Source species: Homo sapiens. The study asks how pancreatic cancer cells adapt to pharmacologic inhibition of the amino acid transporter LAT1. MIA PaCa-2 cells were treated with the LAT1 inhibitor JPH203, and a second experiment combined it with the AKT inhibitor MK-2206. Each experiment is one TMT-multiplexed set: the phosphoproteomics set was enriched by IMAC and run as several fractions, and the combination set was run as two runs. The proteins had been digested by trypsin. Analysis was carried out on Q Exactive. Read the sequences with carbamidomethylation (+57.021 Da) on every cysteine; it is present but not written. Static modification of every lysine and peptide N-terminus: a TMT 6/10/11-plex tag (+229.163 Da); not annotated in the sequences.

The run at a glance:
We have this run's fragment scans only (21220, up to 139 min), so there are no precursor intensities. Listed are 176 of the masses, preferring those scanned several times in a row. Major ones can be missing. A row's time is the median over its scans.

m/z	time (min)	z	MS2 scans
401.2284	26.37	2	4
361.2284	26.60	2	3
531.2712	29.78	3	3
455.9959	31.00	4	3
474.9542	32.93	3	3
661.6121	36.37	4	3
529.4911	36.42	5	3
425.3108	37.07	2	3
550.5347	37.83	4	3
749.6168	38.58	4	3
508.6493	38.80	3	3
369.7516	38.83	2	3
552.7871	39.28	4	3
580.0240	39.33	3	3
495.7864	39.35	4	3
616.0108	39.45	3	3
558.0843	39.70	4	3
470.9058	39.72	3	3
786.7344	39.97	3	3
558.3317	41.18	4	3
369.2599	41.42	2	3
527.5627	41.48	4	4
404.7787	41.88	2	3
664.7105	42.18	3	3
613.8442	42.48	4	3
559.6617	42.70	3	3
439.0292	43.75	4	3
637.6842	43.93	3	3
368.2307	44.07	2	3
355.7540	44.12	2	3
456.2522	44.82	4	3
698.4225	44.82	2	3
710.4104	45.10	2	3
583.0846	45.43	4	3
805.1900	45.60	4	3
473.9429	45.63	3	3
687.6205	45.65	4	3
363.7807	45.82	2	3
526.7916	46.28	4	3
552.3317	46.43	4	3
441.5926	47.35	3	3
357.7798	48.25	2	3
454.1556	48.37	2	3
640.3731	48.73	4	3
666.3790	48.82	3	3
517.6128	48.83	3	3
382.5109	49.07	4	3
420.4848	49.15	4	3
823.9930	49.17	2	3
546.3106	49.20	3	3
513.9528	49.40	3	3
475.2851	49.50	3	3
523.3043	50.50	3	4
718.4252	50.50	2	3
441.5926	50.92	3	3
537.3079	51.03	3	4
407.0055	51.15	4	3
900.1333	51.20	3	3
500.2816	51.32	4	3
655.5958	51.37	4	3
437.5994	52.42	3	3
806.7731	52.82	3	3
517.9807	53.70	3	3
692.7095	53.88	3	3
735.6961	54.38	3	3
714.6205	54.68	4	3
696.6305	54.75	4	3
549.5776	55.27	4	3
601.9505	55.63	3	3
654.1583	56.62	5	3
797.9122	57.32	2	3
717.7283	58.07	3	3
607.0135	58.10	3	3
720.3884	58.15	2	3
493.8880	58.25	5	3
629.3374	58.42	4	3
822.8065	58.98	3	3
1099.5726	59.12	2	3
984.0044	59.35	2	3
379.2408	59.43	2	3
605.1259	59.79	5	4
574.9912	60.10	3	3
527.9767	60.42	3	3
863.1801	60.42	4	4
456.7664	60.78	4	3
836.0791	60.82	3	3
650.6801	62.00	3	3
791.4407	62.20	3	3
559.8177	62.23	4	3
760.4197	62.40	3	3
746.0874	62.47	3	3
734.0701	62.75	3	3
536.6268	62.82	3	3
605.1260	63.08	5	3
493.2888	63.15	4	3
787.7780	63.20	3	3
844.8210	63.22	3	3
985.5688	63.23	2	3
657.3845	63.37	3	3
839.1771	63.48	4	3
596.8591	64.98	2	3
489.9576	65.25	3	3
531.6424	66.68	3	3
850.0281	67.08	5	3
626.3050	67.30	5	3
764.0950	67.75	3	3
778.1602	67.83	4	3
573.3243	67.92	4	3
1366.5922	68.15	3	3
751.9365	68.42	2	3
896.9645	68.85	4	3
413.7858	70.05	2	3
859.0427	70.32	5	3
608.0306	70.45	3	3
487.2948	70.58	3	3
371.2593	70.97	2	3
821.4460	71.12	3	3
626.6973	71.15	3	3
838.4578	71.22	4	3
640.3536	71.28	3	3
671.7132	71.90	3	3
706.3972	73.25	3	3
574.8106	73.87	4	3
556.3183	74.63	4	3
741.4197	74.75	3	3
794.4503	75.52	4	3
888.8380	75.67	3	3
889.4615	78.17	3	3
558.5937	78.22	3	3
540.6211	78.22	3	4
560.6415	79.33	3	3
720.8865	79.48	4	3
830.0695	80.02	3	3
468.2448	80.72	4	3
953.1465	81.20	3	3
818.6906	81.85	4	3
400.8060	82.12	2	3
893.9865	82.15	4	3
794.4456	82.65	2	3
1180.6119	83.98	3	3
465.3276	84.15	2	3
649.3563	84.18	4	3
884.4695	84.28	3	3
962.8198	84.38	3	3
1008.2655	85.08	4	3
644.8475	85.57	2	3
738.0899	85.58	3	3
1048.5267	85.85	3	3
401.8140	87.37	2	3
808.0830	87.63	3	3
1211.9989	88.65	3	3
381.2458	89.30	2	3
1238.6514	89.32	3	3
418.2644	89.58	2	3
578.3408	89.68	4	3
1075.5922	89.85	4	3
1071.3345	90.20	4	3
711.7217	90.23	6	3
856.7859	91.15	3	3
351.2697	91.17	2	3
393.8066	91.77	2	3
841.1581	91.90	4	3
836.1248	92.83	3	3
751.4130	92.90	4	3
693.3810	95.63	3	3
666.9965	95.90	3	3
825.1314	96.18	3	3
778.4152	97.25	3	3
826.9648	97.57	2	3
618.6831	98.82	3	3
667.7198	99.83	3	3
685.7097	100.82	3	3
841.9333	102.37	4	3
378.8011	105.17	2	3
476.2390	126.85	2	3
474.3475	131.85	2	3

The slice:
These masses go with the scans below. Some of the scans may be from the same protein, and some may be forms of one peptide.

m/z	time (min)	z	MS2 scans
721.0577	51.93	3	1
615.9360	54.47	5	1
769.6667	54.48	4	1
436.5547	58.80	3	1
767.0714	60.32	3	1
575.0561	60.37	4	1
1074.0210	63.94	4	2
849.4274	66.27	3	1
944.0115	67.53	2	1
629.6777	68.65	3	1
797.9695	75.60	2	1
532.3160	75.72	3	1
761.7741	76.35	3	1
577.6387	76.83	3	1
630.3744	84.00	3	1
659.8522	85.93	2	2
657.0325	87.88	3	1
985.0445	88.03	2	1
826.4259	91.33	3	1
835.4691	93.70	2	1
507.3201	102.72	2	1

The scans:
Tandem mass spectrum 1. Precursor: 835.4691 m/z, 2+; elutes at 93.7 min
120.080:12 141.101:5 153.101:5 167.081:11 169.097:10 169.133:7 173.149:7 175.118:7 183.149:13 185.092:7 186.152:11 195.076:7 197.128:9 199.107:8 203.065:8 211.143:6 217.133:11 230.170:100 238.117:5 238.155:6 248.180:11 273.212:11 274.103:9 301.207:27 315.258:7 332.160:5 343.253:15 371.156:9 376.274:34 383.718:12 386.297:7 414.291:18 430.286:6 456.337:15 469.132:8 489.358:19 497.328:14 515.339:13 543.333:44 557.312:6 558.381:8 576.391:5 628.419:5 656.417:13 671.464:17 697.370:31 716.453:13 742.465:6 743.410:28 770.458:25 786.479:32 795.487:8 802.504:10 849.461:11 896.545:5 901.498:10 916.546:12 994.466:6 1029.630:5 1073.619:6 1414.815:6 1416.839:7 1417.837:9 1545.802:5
Proposed sequence: ALELNMLS[Phospho]LK
P(correct): 0.99
Ions assigned: {"230.170": "tag ion", "273.212": "a1", "301.207": "b1", "376.274": "y1", "386.297": "a2", "414.291": "b2", "489.358": "y2", "515.339": "a3", "543.333": "b3", "558.381": "y3-H3PO4", "628.419": "a4", "656.417": "b4", "671.464": "y4-H3PO4", "742.465": "a5", "770.458": "b5", "786.479": "p-H3PO4++", "802.504": "y5-H3PO4", "901.498": "b6", "916.546": "y6-H3PO4", "1029.630": "y7-H3PO4"}

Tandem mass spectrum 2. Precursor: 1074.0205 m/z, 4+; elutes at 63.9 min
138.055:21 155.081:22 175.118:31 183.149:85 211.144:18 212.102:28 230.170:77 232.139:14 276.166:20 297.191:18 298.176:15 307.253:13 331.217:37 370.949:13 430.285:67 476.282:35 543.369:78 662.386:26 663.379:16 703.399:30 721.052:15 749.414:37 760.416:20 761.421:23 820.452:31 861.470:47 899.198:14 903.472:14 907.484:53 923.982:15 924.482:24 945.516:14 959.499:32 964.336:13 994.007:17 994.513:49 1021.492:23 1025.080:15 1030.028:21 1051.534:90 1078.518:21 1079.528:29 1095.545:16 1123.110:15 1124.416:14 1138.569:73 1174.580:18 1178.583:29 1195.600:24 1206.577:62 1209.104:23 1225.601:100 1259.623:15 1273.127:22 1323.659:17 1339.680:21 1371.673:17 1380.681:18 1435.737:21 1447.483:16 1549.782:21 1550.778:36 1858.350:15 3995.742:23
Proposed sequence: TVLCGTCGQPADKAS[Phospho]ASGSGAQVGGPISSGSSASSVTVTR as its M+2 isotope
P(correct): 0.65
Also possible: TVLCGTCGQPADKASAS[Phospho]GSGAQVGGPISSGSSASSVTVTR as its M+2 isotope - 0.20; TVLCGTCGQPADKASASGS[Phospho]GAQVGGPISSGSSASSVTVTR as its M+2 isotope - 0.15
The doubt is over which residue is modified.
Ions assigned under the best match: {"155.081": "internal GP", "175.118": "y1", "183.149": "internal PI-CO", "211.144": "internal PI", "212.102": "internal GGP", "230.170": "tag ion", "276.166": "y2", "298.176": "internal PIS", "331.217": "b1", "430.285": "b2", "476.282": "y4", "543.369": "b3", "662.386": "y6", "703.399": "b4", "749.414": "y7", "760.416": "b5", "761.421": "b5 M+1", "820.452": "y8", "861.470": "b6", "907.484": "y9", "923.982": "b13++", "924.482": "y20++", "959.499": "b14++", "994.007": "b15-H3PO4++", "994.513": "y10", "1021.492": "b7", "1051.534": "y11", "1078.518": "b8", "1079.528": "b8 M+1", "1095.545": "y25-NH3++", "1138.569": "y12", "1178.583": "a9", "1206.577": "b9", "1209.104": "b21-H3PO4++", "1225.601": "y13", "1273.127": "b22-H3PO4++", "1435.737": "y15", "1549.782": "y17", "1550.778": "y17 M+1"}

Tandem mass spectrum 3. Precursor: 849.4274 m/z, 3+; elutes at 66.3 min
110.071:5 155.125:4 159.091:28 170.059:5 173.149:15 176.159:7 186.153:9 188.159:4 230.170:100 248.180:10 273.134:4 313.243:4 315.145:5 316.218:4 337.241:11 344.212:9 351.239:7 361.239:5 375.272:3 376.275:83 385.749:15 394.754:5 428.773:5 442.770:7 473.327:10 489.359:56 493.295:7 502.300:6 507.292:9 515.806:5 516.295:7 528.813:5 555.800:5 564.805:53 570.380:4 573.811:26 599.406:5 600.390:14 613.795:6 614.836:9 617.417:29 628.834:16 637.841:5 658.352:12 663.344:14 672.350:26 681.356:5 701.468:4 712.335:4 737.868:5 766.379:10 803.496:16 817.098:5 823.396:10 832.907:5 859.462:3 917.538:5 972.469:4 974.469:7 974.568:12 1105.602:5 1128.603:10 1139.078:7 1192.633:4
Proposed sequence: NKS[Phospho]NEDQSMGNWQIK
P(correct): 0.99
Ions assigned: {"159.091": "immonium W", "230.170": "tag ion", "315.145": "internal WQ", "316.218": "a1", "344.212": "b1", "351.239": "b2++", "376.275": "y1", "385.749": "b3-H3PO4++", "442.770": "b4-H3PO4++", "489.359": "y2", "507.292": "b5-H3PO4++", "564.805": "b6-H3PO4++", "599.406": "y3-H2O", "600.390": "y3-NH3", "613.795": "b6++", "617.417": "y3", "628.834": "b7-H3PO4++", "672.350": "b8-H3PO4++", "701.468": "b2", "712.335": "b8-H2O++", "737.868": "b9-H3PO4++", "766.379": "b10-H3PO4++", "803.496": "y4", "823.396": "b11-H3PO4++", "917.538": "y5", "974.568": "y6", "1105.602": "y7", "1128.603": "b6-H3PO4", "1192.633": "y8"}

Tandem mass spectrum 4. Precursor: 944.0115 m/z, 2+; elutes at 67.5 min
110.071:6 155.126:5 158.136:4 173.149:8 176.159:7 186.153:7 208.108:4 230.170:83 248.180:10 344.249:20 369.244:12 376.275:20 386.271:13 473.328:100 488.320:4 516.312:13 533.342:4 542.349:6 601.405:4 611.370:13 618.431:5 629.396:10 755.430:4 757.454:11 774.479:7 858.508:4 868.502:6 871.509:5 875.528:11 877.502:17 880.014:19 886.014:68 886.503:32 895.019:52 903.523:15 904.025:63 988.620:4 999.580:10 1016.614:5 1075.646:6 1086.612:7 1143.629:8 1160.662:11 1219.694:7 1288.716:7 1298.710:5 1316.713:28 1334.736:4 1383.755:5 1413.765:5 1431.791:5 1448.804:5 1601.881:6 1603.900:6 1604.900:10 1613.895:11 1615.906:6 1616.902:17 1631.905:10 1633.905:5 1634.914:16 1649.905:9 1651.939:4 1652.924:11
Proposed sequence: RFIQELSGSS[Phospho]PK
P(correct): 0.95
Ions assigned: {"230.170": "tag ion", "376.275": "y1", "386.271": "b1", "473.328": "y2", "516.312": "b2-NH3", "533.342": "b2", "542.349": "y3-H3PO4", "618.431": "a3", "629.396": "b3-NH3", "757.454": "b4-NH3", "774.479": "b4", "875.528": "a5", "886.503": "b5-NH3", "895.019": "p-H3PO4++", "903.523": "b5", "999.580": "b6-NH3", "1016.614": "b6", "1086.612": "b7-NH3", "1143.629": "b8-NH3", "1160.662": "b8", "1316.713": "b10-H3PO4", "1413.765": "b11-H3PO4"}

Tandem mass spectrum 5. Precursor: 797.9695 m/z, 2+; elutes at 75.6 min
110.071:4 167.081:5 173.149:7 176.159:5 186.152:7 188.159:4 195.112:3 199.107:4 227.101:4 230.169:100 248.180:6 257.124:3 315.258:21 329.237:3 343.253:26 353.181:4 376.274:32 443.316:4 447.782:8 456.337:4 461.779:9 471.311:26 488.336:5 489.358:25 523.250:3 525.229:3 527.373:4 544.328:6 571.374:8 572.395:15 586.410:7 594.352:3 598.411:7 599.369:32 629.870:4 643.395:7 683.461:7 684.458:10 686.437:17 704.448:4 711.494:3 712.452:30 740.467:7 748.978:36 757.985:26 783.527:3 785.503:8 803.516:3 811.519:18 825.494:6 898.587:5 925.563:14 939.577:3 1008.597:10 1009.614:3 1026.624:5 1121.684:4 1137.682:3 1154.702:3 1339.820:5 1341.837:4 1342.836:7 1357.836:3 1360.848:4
Proposed sequence: IQQLVNT[Phospho]LK
P(correct): 0.99
Ions assigned: {"230.169": "tag ion", "257.124": "internal QQ", "315.258": "a1", "343.253": "b1", "376.274": "y1", "443.316": "a2", "471.311": "b2", "489.358": "y2", "571.374": "a3", "572.395": "y3-H3PO4", "599.369": "b3", "684.458": "a4", "686.437": "y4-H3PO4", "712.452": "b4", "748.978": "p-H3PO4++", "783.527": "a5", "785.503": "y5-H3PO4", "811.519": "b5", "898.587": "y6-H3PO4", "925.563": "b6", "1008.597": "b7-H3PO4", "1121.684": "b8-H3PO4", "1154.702": "y8-H3PO4"}

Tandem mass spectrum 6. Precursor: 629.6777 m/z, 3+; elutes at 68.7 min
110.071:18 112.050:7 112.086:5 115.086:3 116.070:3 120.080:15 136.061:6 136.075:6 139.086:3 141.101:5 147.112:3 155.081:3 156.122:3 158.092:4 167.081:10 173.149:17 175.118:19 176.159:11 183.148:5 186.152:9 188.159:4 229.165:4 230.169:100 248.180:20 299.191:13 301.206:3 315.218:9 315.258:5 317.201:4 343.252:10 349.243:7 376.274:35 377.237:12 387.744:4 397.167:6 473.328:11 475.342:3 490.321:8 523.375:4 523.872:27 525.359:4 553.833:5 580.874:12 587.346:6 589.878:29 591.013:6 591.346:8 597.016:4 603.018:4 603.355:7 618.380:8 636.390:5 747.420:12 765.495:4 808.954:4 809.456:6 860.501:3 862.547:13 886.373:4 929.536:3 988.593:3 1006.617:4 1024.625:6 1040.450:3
Proposed sequence: FIQELSGSS[Phospho]PKR
P(correct): 0.70
Also possible: FIQELSGS[Phospho]SPKR - 0.20; FIQELS[Phospho]GSSPKR - 0.10
The doubt is over which residue is modified.
Ions assigned under the best match: {"112.086": "immonium R-NH3", "120.080": "immonium F", "158.092": "y1-NH3", "175.118": "y1", "230.169": "tag ion", "315.218": "y3++", "349.243": "a1", "377.237": "b1", "490.321": "b2", "597.016": "p-H3PO4+++", "618.380": "b3", "747.420": "b4", "860.501": "b5"}

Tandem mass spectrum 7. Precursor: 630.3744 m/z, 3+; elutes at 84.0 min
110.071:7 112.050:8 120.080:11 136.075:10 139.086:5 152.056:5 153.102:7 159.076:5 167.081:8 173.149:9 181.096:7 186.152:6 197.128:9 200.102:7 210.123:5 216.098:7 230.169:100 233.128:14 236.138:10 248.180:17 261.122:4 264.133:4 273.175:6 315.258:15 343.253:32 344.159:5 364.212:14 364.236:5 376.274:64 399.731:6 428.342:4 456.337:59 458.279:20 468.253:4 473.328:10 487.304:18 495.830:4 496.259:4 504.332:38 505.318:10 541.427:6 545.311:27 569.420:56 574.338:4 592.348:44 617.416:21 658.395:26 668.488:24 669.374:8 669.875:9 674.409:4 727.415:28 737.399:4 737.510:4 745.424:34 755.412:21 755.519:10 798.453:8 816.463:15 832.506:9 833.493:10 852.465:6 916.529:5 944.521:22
Proposed sequence: IDSLSAQLSQLQK
P(correct): 0.99
Ions assigned: {"230.169": "tag ion", "315.258": "a1", "343.253": "b1", "376.274": "y1", "458.279": "b2", "487.304": "y2-NH3", "504.332": "y2", "545.311": "b3", "617.416": "y3", "658.395": "b4", "727.415": "b5-H2O", "745.424": "b5", "798.453": "b6-H2O", "816.463": "b6", "832.506": "y5", "916.529": "a7", "944.521": "b7"}

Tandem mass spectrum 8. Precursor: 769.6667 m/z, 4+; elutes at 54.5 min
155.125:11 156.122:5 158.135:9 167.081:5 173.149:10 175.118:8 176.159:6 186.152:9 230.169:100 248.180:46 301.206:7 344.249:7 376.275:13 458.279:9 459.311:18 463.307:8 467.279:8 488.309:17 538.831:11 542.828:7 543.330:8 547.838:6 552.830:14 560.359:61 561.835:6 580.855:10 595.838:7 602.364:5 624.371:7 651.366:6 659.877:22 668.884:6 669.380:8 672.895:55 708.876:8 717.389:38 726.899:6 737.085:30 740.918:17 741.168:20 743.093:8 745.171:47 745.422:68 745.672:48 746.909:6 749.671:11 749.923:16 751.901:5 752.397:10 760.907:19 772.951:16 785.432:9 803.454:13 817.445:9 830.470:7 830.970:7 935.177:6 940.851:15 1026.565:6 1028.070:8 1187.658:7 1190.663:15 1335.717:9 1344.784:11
Proposed sequence: RKYS[Phospho]EVDDSLPSGGEKPSK
P(correct): 0.99
Ions assigned: {"230.169": "tag ion", "376.275": "y1", "459.311": "y4++", "463.307": "y2", "488.309": "b4-H3PO4++", "543.330": "y3-NH3", "552.830": "b5-H3PO4++", "560.359": "y3", "580.855": "y7++", "602.364": "b6-H3PO4++", "624.371": "y8++", "659.877": "b7-H3PO4++", "672.895": "y9++", "708.876": "b7++", "717.389": "b8-H3PO4++", "745.171": "p-H3PO4++++", "745.422": "p-H3PO4++++ M+1", "745.672": "p-H3PO4++++ M+2", "760.907": "b9-H3PO4++", "772.951": "y11++", "785.432": "internal PSGGEK", "817.445": "b10-H3PO4++", "830.470": "y12++", "830.970": "y12++ M+1", "1344.784": "y9"}

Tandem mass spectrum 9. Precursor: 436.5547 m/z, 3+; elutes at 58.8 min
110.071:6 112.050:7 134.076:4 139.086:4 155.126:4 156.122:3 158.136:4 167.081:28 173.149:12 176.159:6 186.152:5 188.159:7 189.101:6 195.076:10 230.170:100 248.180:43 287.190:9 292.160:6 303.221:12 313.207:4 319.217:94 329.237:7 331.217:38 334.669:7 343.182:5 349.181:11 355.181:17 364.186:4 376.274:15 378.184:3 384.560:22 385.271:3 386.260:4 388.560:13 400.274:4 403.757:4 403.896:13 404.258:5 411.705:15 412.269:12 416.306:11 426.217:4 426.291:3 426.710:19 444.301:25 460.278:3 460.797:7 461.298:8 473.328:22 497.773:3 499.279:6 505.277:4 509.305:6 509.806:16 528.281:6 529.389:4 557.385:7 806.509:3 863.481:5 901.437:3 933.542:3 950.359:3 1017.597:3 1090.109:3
Proposed sequence: not identified

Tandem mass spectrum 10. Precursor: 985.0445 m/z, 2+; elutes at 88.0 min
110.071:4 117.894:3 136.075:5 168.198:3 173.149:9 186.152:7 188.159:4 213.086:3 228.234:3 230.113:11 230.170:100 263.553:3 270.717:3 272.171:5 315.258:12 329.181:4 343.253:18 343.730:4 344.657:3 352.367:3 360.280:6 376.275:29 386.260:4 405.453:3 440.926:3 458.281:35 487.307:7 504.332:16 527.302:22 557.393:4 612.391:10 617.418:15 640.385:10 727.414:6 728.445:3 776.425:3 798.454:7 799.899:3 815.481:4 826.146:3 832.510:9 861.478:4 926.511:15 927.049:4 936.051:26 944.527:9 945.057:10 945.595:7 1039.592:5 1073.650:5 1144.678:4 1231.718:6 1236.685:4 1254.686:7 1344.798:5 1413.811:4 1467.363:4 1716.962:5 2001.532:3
Relative to scan 7, the neutral mass is about 79.97 Da heavier. Shared peaks include scan 7's b1, b2, y1, y2, y3 and y5.
Proposed sequence: IDS[Phospho]LSAQLSQLQK
P(correct): 0.99
Ions assigned: {"230.170": "tag ion", "315.258": "a1", "329.181": "internal QLS", "343.253": "b1", "376.275": "y1", "458.281": "b2", "487.307": "y2-NH3", "504.332": "y2", "527.302": "b3-H3PO4", "617.418": "y3", "640.385": "b4-H3PO4", "727.414": "b5-H3PO4", "728.445": "y4-NH3", "798.454": "b6-H3PO4", "815.481": "y5-NH3", "832.510": "y5", "926.511": "b7-H3PO4", "936.051": "p-H3PO4++", "945.595": "y6", "1039.592": "b8-H3PO4", "1073.650": "y7", "1144.678": "y8", "1231.718": "y9", "1254.686": "b10-H3PO4", "1344.798": "y10", "1413.811": "y11-H3PO4"}

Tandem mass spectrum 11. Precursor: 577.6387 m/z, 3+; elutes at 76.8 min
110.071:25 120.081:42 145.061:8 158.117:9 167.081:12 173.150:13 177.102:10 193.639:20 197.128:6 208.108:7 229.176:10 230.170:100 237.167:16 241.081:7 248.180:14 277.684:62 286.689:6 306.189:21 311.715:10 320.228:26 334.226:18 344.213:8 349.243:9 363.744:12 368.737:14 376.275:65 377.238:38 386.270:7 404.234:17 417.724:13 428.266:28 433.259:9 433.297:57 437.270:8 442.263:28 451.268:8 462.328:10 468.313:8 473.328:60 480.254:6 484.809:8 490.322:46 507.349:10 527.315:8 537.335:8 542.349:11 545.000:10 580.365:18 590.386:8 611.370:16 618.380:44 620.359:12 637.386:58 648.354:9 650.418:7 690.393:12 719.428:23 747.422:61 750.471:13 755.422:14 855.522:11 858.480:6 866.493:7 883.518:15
Proposed sequence: FIQELSGSS[Phospho]PK
P(correct): 0.25
Also possible: FIQELS[Phospho]GSSPK - 0.10
The doubt is over which residue is modified.
Ions assigned under the best match: {"120.081": "immonium F", "230.170": "tag ion", "237.167": "y2++", "349.243": "a1", "376.275": "y1", "377.238": "b1", "462.328": "a2", "473.328": "y2", "490.322": "b2", "542.349": "y3-H3PO4", "590.386": "a3", "618.380": "b3", "719.428": "a4", "747.422": "b4"}

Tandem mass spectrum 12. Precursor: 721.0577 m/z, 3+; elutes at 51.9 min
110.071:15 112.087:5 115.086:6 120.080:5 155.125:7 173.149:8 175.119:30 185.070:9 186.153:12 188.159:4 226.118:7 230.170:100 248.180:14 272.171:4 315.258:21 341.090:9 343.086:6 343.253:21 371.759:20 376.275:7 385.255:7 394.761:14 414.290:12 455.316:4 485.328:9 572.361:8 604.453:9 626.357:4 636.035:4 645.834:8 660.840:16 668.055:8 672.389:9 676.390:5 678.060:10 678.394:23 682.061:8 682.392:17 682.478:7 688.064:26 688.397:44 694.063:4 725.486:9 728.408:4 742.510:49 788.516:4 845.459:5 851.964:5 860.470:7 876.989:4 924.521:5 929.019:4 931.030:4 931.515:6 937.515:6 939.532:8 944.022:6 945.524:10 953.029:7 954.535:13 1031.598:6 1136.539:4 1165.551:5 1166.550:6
Proposed sequence: IAASS[Phospho]SFRSSDKPIR as its M+1 isotope
P(correct): 0.45
Also possible: IAASSS[Phospho]FRSSDKPIR as its M+1 isotope - 0.40; IAAS[Phospho]SSFRSSDKPIR as its M+1 isotope - 0.05
The doubt is over which residue is modified.
Ions assigned under the best match: {"112.087": "immonium R-NH3", "120.080": "immonium F", "175.119": "y1", "230.170": "tag ion", "315.258": "a1", "343.253": "b1", "371.759": "y4++", "385.255": "y3", "414.290": "b2", "485.328": "b3", "572.361": "b4", "660.840": "b11-H3PO4++", "688.064": "p-H3PO4+++", "688.397": "p-H3PO4+++ M+1", "725.486": "y4-NH3", "728.408": "b6-H3PO4", "742.510": "y4", "860.470": "y14-H3PO4++", "1031.598": "y7"}

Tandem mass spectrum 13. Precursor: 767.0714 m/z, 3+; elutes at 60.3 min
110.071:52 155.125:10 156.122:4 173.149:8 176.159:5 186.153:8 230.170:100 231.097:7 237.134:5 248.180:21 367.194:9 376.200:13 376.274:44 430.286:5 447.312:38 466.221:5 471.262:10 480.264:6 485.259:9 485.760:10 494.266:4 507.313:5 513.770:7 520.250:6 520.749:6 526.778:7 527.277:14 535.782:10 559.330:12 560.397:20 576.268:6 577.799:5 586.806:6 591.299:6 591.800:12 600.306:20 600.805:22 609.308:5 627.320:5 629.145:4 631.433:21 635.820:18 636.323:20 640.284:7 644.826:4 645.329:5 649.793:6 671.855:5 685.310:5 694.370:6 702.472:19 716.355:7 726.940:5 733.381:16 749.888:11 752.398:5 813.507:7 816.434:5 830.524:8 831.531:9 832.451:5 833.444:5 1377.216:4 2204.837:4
Proposed sequence: YRS[Phospho]DVHTEAVQAALAK as its M+2 isotope
P(correct): 0.75
Also possible: YRSDVHT[Phospho]EAVQAALAK as its M+2 isotope - 0.25
The doubt is over which residue is modified.
Ions assigned under the best match: {"110.071": "immonium H", "230.170": "tag ion", "231.097": "internal TE", "237.134": "internal VH", "367.194": "b4-H3PO4++", "376.274": "y1", "430.286": "y2-NH3", "447.312": "y2", "485.259": "b6-H3PO4++", "485.760": "b6-H3PO4++ M+1", "535.782": "b7-H3PO4++", "560.397": "y3", "600.306": "b8-H3PO4++", "600.805": "b8-H3PO4++ M+1", "631.433": "y4", "635.820": "b9-H3PO4++", "636.323": "b9-H3PO4++ M+1", "640.284": "b8-H2O++", "702.472": "y5", "733.381": "b4-H3PO4", "813.507": "y6-NH3", "830.524": "y6", "831.531": "y6 M+1", "832.451": "b5-H3PO4"}

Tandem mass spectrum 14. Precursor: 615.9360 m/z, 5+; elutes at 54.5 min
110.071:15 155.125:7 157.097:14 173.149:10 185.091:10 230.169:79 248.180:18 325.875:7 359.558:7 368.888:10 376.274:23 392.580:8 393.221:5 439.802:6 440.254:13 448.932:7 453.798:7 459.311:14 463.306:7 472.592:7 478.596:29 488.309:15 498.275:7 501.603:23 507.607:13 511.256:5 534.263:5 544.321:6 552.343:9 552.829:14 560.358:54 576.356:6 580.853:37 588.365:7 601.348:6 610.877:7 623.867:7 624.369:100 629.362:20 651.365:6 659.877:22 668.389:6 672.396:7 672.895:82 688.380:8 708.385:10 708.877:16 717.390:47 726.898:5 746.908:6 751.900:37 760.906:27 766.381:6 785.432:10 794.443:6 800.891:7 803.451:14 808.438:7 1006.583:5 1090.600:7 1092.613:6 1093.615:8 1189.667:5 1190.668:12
Same neutral mass as scan 8, at another charge and at about the same time. Recurring here: that scan's y1, y2, y3, y4++, y7++, y8++ and y9++.
Proposed sequence: RKYS[Phospho]EVDDSLPSGGEKPSK
P(correct): 0.99
Ions assigned: {"157.097": "internal PS-CO", "185.091": "internal PS", "230.169": "tag ion", "376.274": "y1", "448.932": "y9+++", "453.798": "b3++", "459.311": "y4++", "463.306": "y2", "488.309": "b4-H3PO4++", "511.256": "b8+++", "552.343": "y6++", "552.829": "b5-H3PO4++", "560.358": "y3", "580.853": "y7++", "601.348": "internal GGEK", "624.369": "y8++", "659.877": "b7-H3PO4++", "672.895": "y9++", "717.390": "b8-H3PO4++", "760.906": "b9-H3PO4++", "766.381": "b8++", "785.432": "internal PSGGEK", "800.891": "b9-H2O++"}

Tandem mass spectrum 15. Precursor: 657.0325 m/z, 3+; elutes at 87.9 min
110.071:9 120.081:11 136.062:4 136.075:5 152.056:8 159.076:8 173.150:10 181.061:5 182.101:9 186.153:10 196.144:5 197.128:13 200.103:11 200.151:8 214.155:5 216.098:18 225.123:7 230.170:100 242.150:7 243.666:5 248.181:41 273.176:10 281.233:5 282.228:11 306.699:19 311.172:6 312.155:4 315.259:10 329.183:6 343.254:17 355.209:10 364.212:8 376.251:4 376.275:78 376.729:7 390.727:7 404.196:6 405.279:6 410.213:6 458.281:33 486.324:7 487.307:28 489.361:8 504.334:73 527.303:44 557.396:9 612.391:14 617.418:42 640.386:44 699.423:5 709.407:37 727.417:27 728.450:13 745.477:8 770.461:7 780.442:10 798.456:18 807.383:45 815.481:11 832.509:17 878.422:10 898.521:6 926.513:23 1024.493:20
The same neutral mass as scan 10, at another charge and at about the same time. The peaks in common include scan 10's b1, b2, y1, y2, y3 and y5.
Proposed sequence: IDS[Phospho]LSAQLSQLQK
P(correct): 0.99
Ions assigned: {"159.076": "internal SA", "200.103": "internal AQ", "214.155": "internal QL-CO", "216.098": "internal SQ", "230.170": "tag ion", "242.150": "internal QL", "311.172": "internal QLS-H2O", "315.259": "a1", "329.183": "internal QLS", "343.254": "b1", "376.275": "y1", "458.281": "b2", "486.324": "y2-H2O", "487.307": "y2-NH3", "504.334": "y2", "527.303": "b3-H3PO4", "617.418": "y3", "640.386": "b4-H3PO4", "727.417": "b5-H3PO4", "728.450": "y4-NH3", "745.477": "y4", "798.456": "b6-H3PO4", "807.383": "b5-H2O", "815.481": "y5-NH3", "832.509": "y5", "878.422": "b6-H2O", "926.513": "b7-H3PO4", "1024.493": "b7"}

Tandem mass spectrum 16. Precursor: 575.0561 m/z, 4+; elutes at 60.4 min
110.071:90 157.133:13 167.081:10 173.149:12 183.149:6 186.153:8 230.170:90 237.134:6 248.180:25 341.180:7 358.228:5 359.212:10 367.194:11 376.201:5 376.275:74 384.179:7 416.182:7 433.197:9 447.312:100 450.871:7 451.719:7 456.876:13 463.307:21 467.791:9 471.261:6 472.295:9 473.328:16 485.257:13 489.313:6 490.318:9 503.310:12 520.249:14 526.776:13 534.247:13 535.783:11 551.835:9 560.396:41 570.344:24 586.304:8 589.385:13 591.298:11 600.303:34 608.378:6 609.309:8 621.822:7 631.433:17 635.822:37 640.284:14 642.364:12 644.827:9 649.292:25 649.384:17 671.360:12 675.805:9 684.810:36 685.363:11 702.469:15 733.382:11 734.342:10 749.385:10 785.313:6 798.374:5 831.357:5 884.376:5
Proposed sequence: YRS[Phospho]DVHTEAVQAALAK
P(correct): 0.99
Ions assigned: {"110.071": "immonium H", "230.170": "tag ion", "237.134": "internal VH", "367.194": "b4-H3PO4++", "376.275": "y1", "416.182": "b4++", "433.197": "b8+++", "447.312": "y2", "456.876": "b9+++", "485.257": "b6-H3PO4++", "534.247": "b6++", "535.783": "b7-H3PO4++", "560.396": "y3", "600.303": "b8-H3PO4++", "631.433": "y4", "635.822": "b9-H3PO4++", "640.284": "b8-H2O++", "649.292": "b8++", "675.805": "b9-H2O++", "684.810": "b9++", "702.469": "y5", "733.382": "b4-H3PO4", "734.342": "b10++", "749.385": "b11-H3PO4++", "798.374": "b11++", "831.357": "b4"}

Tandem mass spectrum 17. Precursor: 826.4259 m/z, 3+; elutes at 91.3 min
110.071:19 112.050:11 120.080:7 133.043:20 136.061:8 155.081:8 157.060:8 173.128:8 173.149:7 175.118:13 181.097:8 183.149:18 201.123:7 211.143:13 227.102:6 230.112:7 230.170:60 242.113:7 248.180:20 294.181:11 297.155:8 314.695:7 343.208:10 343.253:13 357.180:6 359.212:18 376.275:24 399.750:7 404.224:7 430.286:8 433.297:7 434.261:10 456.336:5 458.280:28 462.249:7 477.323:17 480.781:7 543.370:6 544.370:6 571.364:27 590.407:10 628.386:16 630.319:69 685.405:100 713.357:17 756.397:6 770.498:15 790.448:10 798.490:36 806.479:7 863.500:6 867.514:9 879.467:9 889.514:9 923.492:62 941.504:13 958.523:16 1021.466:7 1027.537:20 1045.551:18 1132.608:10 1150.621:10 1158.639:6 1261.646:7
Proposed sequence: EVIGGLCSLANIPLT[Phospho]PETQR
P(correct): 0.99
Ions assigned: {"133.043": "immonium C(cam)", "173.128": "internal SL-CO", "175.118": "y1", "183.149": "internal IP-CO", "201.123": "internal SL", "211.143": "internal IP", "227.102": "internal PE", "230.112": "internal TQ", "230.170": "tag ion", "357.180": "y6-H3PO4++", "359.212": "b1", "404.224": "y3", "430.286": "a2", "458.280": "b2", "462.249": "y8-H3PO4++", "543.370": "a3", "571.364": "b3", "628.386": "b4", "630.319": "y5", "685.405": "b5", "713.357": "y6-H3PO4", "770.498": "a6", "798.490": "b6", "923.492": "y8-H3PO4", "958.523": "b7", "1021.466": "y8", "1027.537": "b8-H2O", "1045.551": "b8", "1150.621": "y10-H3PO4", "1158.639": "b9"}

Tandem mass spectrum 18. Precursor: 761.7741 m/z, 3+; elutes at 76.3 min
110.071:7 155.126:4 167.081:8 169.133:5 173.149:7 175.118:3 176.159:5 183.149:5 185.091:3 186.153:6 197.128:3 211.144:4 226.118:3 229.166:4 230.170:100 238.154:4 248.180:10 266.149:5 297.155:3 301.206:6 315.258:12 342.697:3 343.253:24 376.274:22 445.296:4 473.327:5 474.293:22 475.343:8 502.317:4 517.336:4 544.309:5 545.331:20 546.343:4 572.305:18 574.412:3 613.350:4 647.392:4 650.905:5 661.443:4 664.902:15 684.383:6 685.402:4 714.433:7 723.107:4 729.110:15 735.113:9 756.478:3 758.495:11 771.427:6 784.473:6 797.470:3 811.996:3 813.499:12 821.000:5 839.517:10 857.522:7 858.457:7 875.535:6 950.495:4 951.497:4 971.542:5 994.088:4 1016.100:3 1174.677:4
Proposed sequence: LMAPESIKPLTTS[Phospho]K
P(correct): 0.90
Also possible: LMAPESIKPLTT[Phospho]SK - 0.05
The doubt is over which residue is modified.
Ions assigned under the best match: {"230.170": "tag ion", "315.258": "a1", "343.253": "b1", "376.274": "y1", "445.296": "y2-H3PO4", "474.293": "b2", "517.336": "a3", "545.331": "b3", "546.343": "y3-H3PO4", "647.392": "y4-H3PO4", "664.902": "b8++", "729.110": "p-H3PO4+++", "771.427": "b5", "784.473": "internal PESIK", "821.000": "y11-H3PO4++", "857.522": "y6-H3PO4", "858.457": "b6", "971.542": "b7"}

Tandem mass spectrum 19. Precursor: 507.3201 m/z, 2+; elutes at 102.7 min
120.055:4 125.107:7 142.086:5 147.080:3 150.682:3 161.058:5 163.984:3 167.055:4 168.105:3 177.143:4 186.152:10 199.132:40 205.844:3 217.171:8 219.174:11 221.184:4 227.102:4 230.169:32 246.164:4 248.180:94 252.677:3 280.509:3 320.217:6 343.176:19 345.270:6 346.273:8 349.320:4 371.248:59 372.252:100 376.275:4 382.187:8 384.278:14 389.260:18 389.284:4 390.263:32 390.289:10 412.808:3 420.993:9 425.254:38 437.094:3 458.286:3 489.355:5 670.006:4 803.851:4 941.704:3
Proposed sequence: AALSPLGR
P(correct): 0.60
Ions assigned: {"230.169": "tag ion", "372.252": "b2", "425.254": "y4-NH3"}

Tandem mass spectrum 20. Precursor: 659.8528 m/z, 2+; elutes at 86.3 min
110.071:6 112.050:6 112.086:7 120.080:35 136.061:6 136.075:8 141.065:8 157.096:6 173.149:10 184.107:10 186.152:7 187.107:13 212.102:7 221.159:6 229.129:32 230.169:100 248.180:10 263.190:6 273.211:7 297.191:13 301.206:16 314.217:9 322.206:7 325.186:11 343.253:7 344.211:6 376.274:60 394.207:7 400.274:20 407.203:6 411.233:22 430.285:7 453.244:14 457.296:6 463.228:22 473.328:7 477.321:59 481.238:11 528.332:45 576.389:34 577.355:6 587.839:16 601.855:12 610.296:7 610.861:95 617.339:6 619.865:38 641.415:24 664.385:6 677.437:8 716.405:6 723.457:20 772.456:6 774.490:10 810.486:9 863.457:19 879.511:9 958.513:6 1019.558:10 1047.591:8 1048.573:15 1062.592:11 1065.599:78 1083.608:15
Proposed sequence: not identified

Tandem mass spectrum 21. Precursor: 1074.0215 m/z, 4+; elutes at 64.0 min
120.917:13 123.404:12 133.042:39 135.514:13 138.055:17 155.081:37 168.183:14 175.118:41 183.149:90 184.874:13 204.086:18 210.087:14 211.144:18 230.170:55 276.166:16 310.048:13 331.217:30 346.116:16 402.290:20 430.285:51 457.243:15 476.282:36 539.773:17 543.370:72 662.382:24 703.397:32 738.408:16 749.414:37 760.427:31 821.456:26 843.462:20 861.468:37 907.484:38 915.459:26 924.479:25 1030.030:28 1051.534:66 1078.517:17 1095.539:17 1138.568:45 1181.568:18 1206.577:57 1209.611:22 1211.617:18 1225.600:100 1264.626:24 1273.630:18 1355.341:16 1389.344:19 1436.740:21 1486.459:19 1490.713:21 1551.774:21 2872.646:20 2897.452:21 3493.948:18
Proposed sequence: TVLCGTCGQPADKAS[Phospho]ASGSGAQVGGPISSGSSASSVTVTR as its M+2 isotope
P(correct): 0.30
Also possible: TVLCGTCGQPADKASAS[Phospho]GSGAQVGGPISSGSSASSVTVTR as its M+2 isotope - 0.30; TVLCGTCGQPADKASASGS[Phospho]GAQVGGPISSGSSASSVTVTR as its M+2 isotope - 0.25
The doubt is over which residue is modified.
Ions assigned under the best match: {"133.042": "immonium C(cam)", "155.081": "internal GP", "175.118": "y1", "183.149": "internal PI-CO", "211.144": "internal PI", "230.170": "tag ion", "276.166": "y2", "331.217": "b1", "346.116": "internal CGQ", "402.290": "a2", "430.285": "b2", "476.282": "y4", "543.370": "b3", "662.382": "y6", "703.397": "b4", "749.414": "y7", "760.427": "b5", "843.462": "b6-H2O", "861.468": "b6", "907.484": "y9", "915.459": "b13-NH3++", "924.479": "y20++", "1051.534": "y11", "1078.517": "b8", "1095.539": "y25-NH3++", "1138.568": "y12", "1206.577": "b9", "1225.600": "y13"}

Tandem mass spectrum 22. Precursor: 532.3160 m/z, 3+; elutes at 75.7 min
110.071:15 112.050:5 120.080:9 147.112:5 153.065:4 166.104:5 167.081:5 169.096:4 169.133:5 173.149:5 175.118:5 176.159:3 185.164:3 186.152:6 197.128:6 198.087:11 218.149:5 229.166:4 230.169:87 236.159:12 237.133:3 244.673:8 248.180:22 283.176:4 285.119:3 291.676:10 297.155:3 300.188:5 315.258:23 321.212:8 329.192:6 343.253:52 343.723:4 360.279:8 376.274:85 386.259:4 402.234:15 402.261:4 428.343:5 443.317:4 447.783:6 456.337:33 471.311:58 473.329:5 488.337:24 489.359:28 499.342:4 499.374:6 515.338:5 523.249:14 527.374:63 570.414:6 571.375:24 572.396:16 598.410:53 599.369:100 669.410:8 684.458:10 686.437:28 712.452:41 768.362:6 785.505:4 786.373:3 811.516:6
Same neutral mass as scan 5, in a different charge state and at about the same time. Shared peaks include scan 5's b1, b2, b3, b4, b5, y1 and y2.
Proposed sequence: IQQLVNT[Phospho]LK
P(correct): 0.99
Ions assigned: {"230.169": "tag ion", "315.258": "a1", "343.253": "b1", "343.723": "y4-H3PO4++", "376.274": "y1", "443.317": "a2", "471.311": "b2", "489.359": "y2", "571.375": "a3", "572.396": "y3-H3PO4", "599.369": "b3", "684.458": "a4", "686.437": "y4-H3PO4", "712.452": "b4", "785.505": "y5-H3PO4", "811.516": "b5"}

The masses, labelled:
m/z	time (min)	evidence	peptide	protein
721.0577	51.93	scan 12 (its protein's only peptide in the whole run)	IAASS[Phospho]SFRSSDKPIR as its M+1 isotope (site uncertain)	SH3GL1 (rests on one peptide)
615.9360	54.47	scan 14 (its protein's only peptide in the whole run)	RKYS[Phospho]EVDDSLPSGGEKPSK	CTDSPL2 (rests on one peptide)
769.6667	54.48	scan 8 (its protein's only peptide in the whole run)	RKYS[Phospho]EVDDSLPSGGEKPSK	CTDSPL2 (rests on one peptide)
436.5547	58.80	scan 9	not assigned	-
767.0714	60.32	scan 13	YRS[Phospho]DVHTEAVQAALAK as its M+2 isotope (site uncertain)	DIP2C
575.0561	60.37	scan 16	YRS[Phospho]DVHTEAVQAALAK	DIP2C
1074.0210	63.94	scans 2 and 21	TVLCGTCGQPADKAS[Phospho]ASGSGAQVGGPISSGSSASSVTVTR as its M+2 isotope (site uncertain)	LMNA
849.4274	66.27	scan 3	NKS[Phospho]NEDQSMGNWQIK	LMNA
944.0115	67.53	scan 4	RFIQELSGSS[Phospho]PK	TFAP4
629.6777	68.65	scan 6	FIQELSGSS[Phospho]PKR (site uncertain)	TFAP4
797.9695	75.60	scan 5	IQQLVNT[Phospho]LK	DIP2C
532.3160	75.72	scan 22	IQQLVNT[Phospho]LK	DIP2C
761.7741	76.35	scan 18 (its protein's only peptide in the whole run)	LMAPESIKPLTTS[Phospho]K (site uncertain)	PCNX1 (rests on one peptide)
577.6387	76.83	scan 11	FIQELSGSS[Phospho]PK (only a guess)	TFAP4, if the peptide is right
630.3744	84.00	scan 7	IDSLSAQLSQLQK	LMNA
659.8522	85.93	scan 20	not assigned	-
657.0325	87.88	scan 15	IDS[Phospho]LSAQLSQLQK	LMNA
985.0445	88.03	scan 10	IDS[Phospho]LSAQLSQLQK	LMNA
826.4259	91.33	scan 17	EVIGGLCSLANIPLT[Phospho]PETQR	TFAP4
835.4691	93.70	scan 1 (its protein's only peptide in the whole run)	ALELNMLS[Phospho]LK	PSAT1 (rests on one peptide)
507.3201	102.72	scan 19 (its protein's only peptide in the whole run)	AALSPLGR (uncertain)	PNMA6E (or a close relative), if the peptide is right (rests on one peptide)

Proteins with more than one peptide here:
- Scans 2, 3, 7, 10, 15 and 21: 3 peptides of Prelamin-A/C (LMNA, P02545). These scans cover residues 299-311, 456-470 and 585-624 of its 664 residues.
- Scans 4, 6 and 17: 3 peptides of Transcription factor AP-4 (TFAP4, Q01664). These scans cover residues 23-42 and 115-127 of its 338 residues. Scan 11 may belong here too.
- Scans 5, 13, 16 and 22: 2 peptides of Disco-interacting protein 2 homolog C (DIP2C, Q9Y2E4). These scans cover residues 87-102 and 258-266 of its 1556 residues.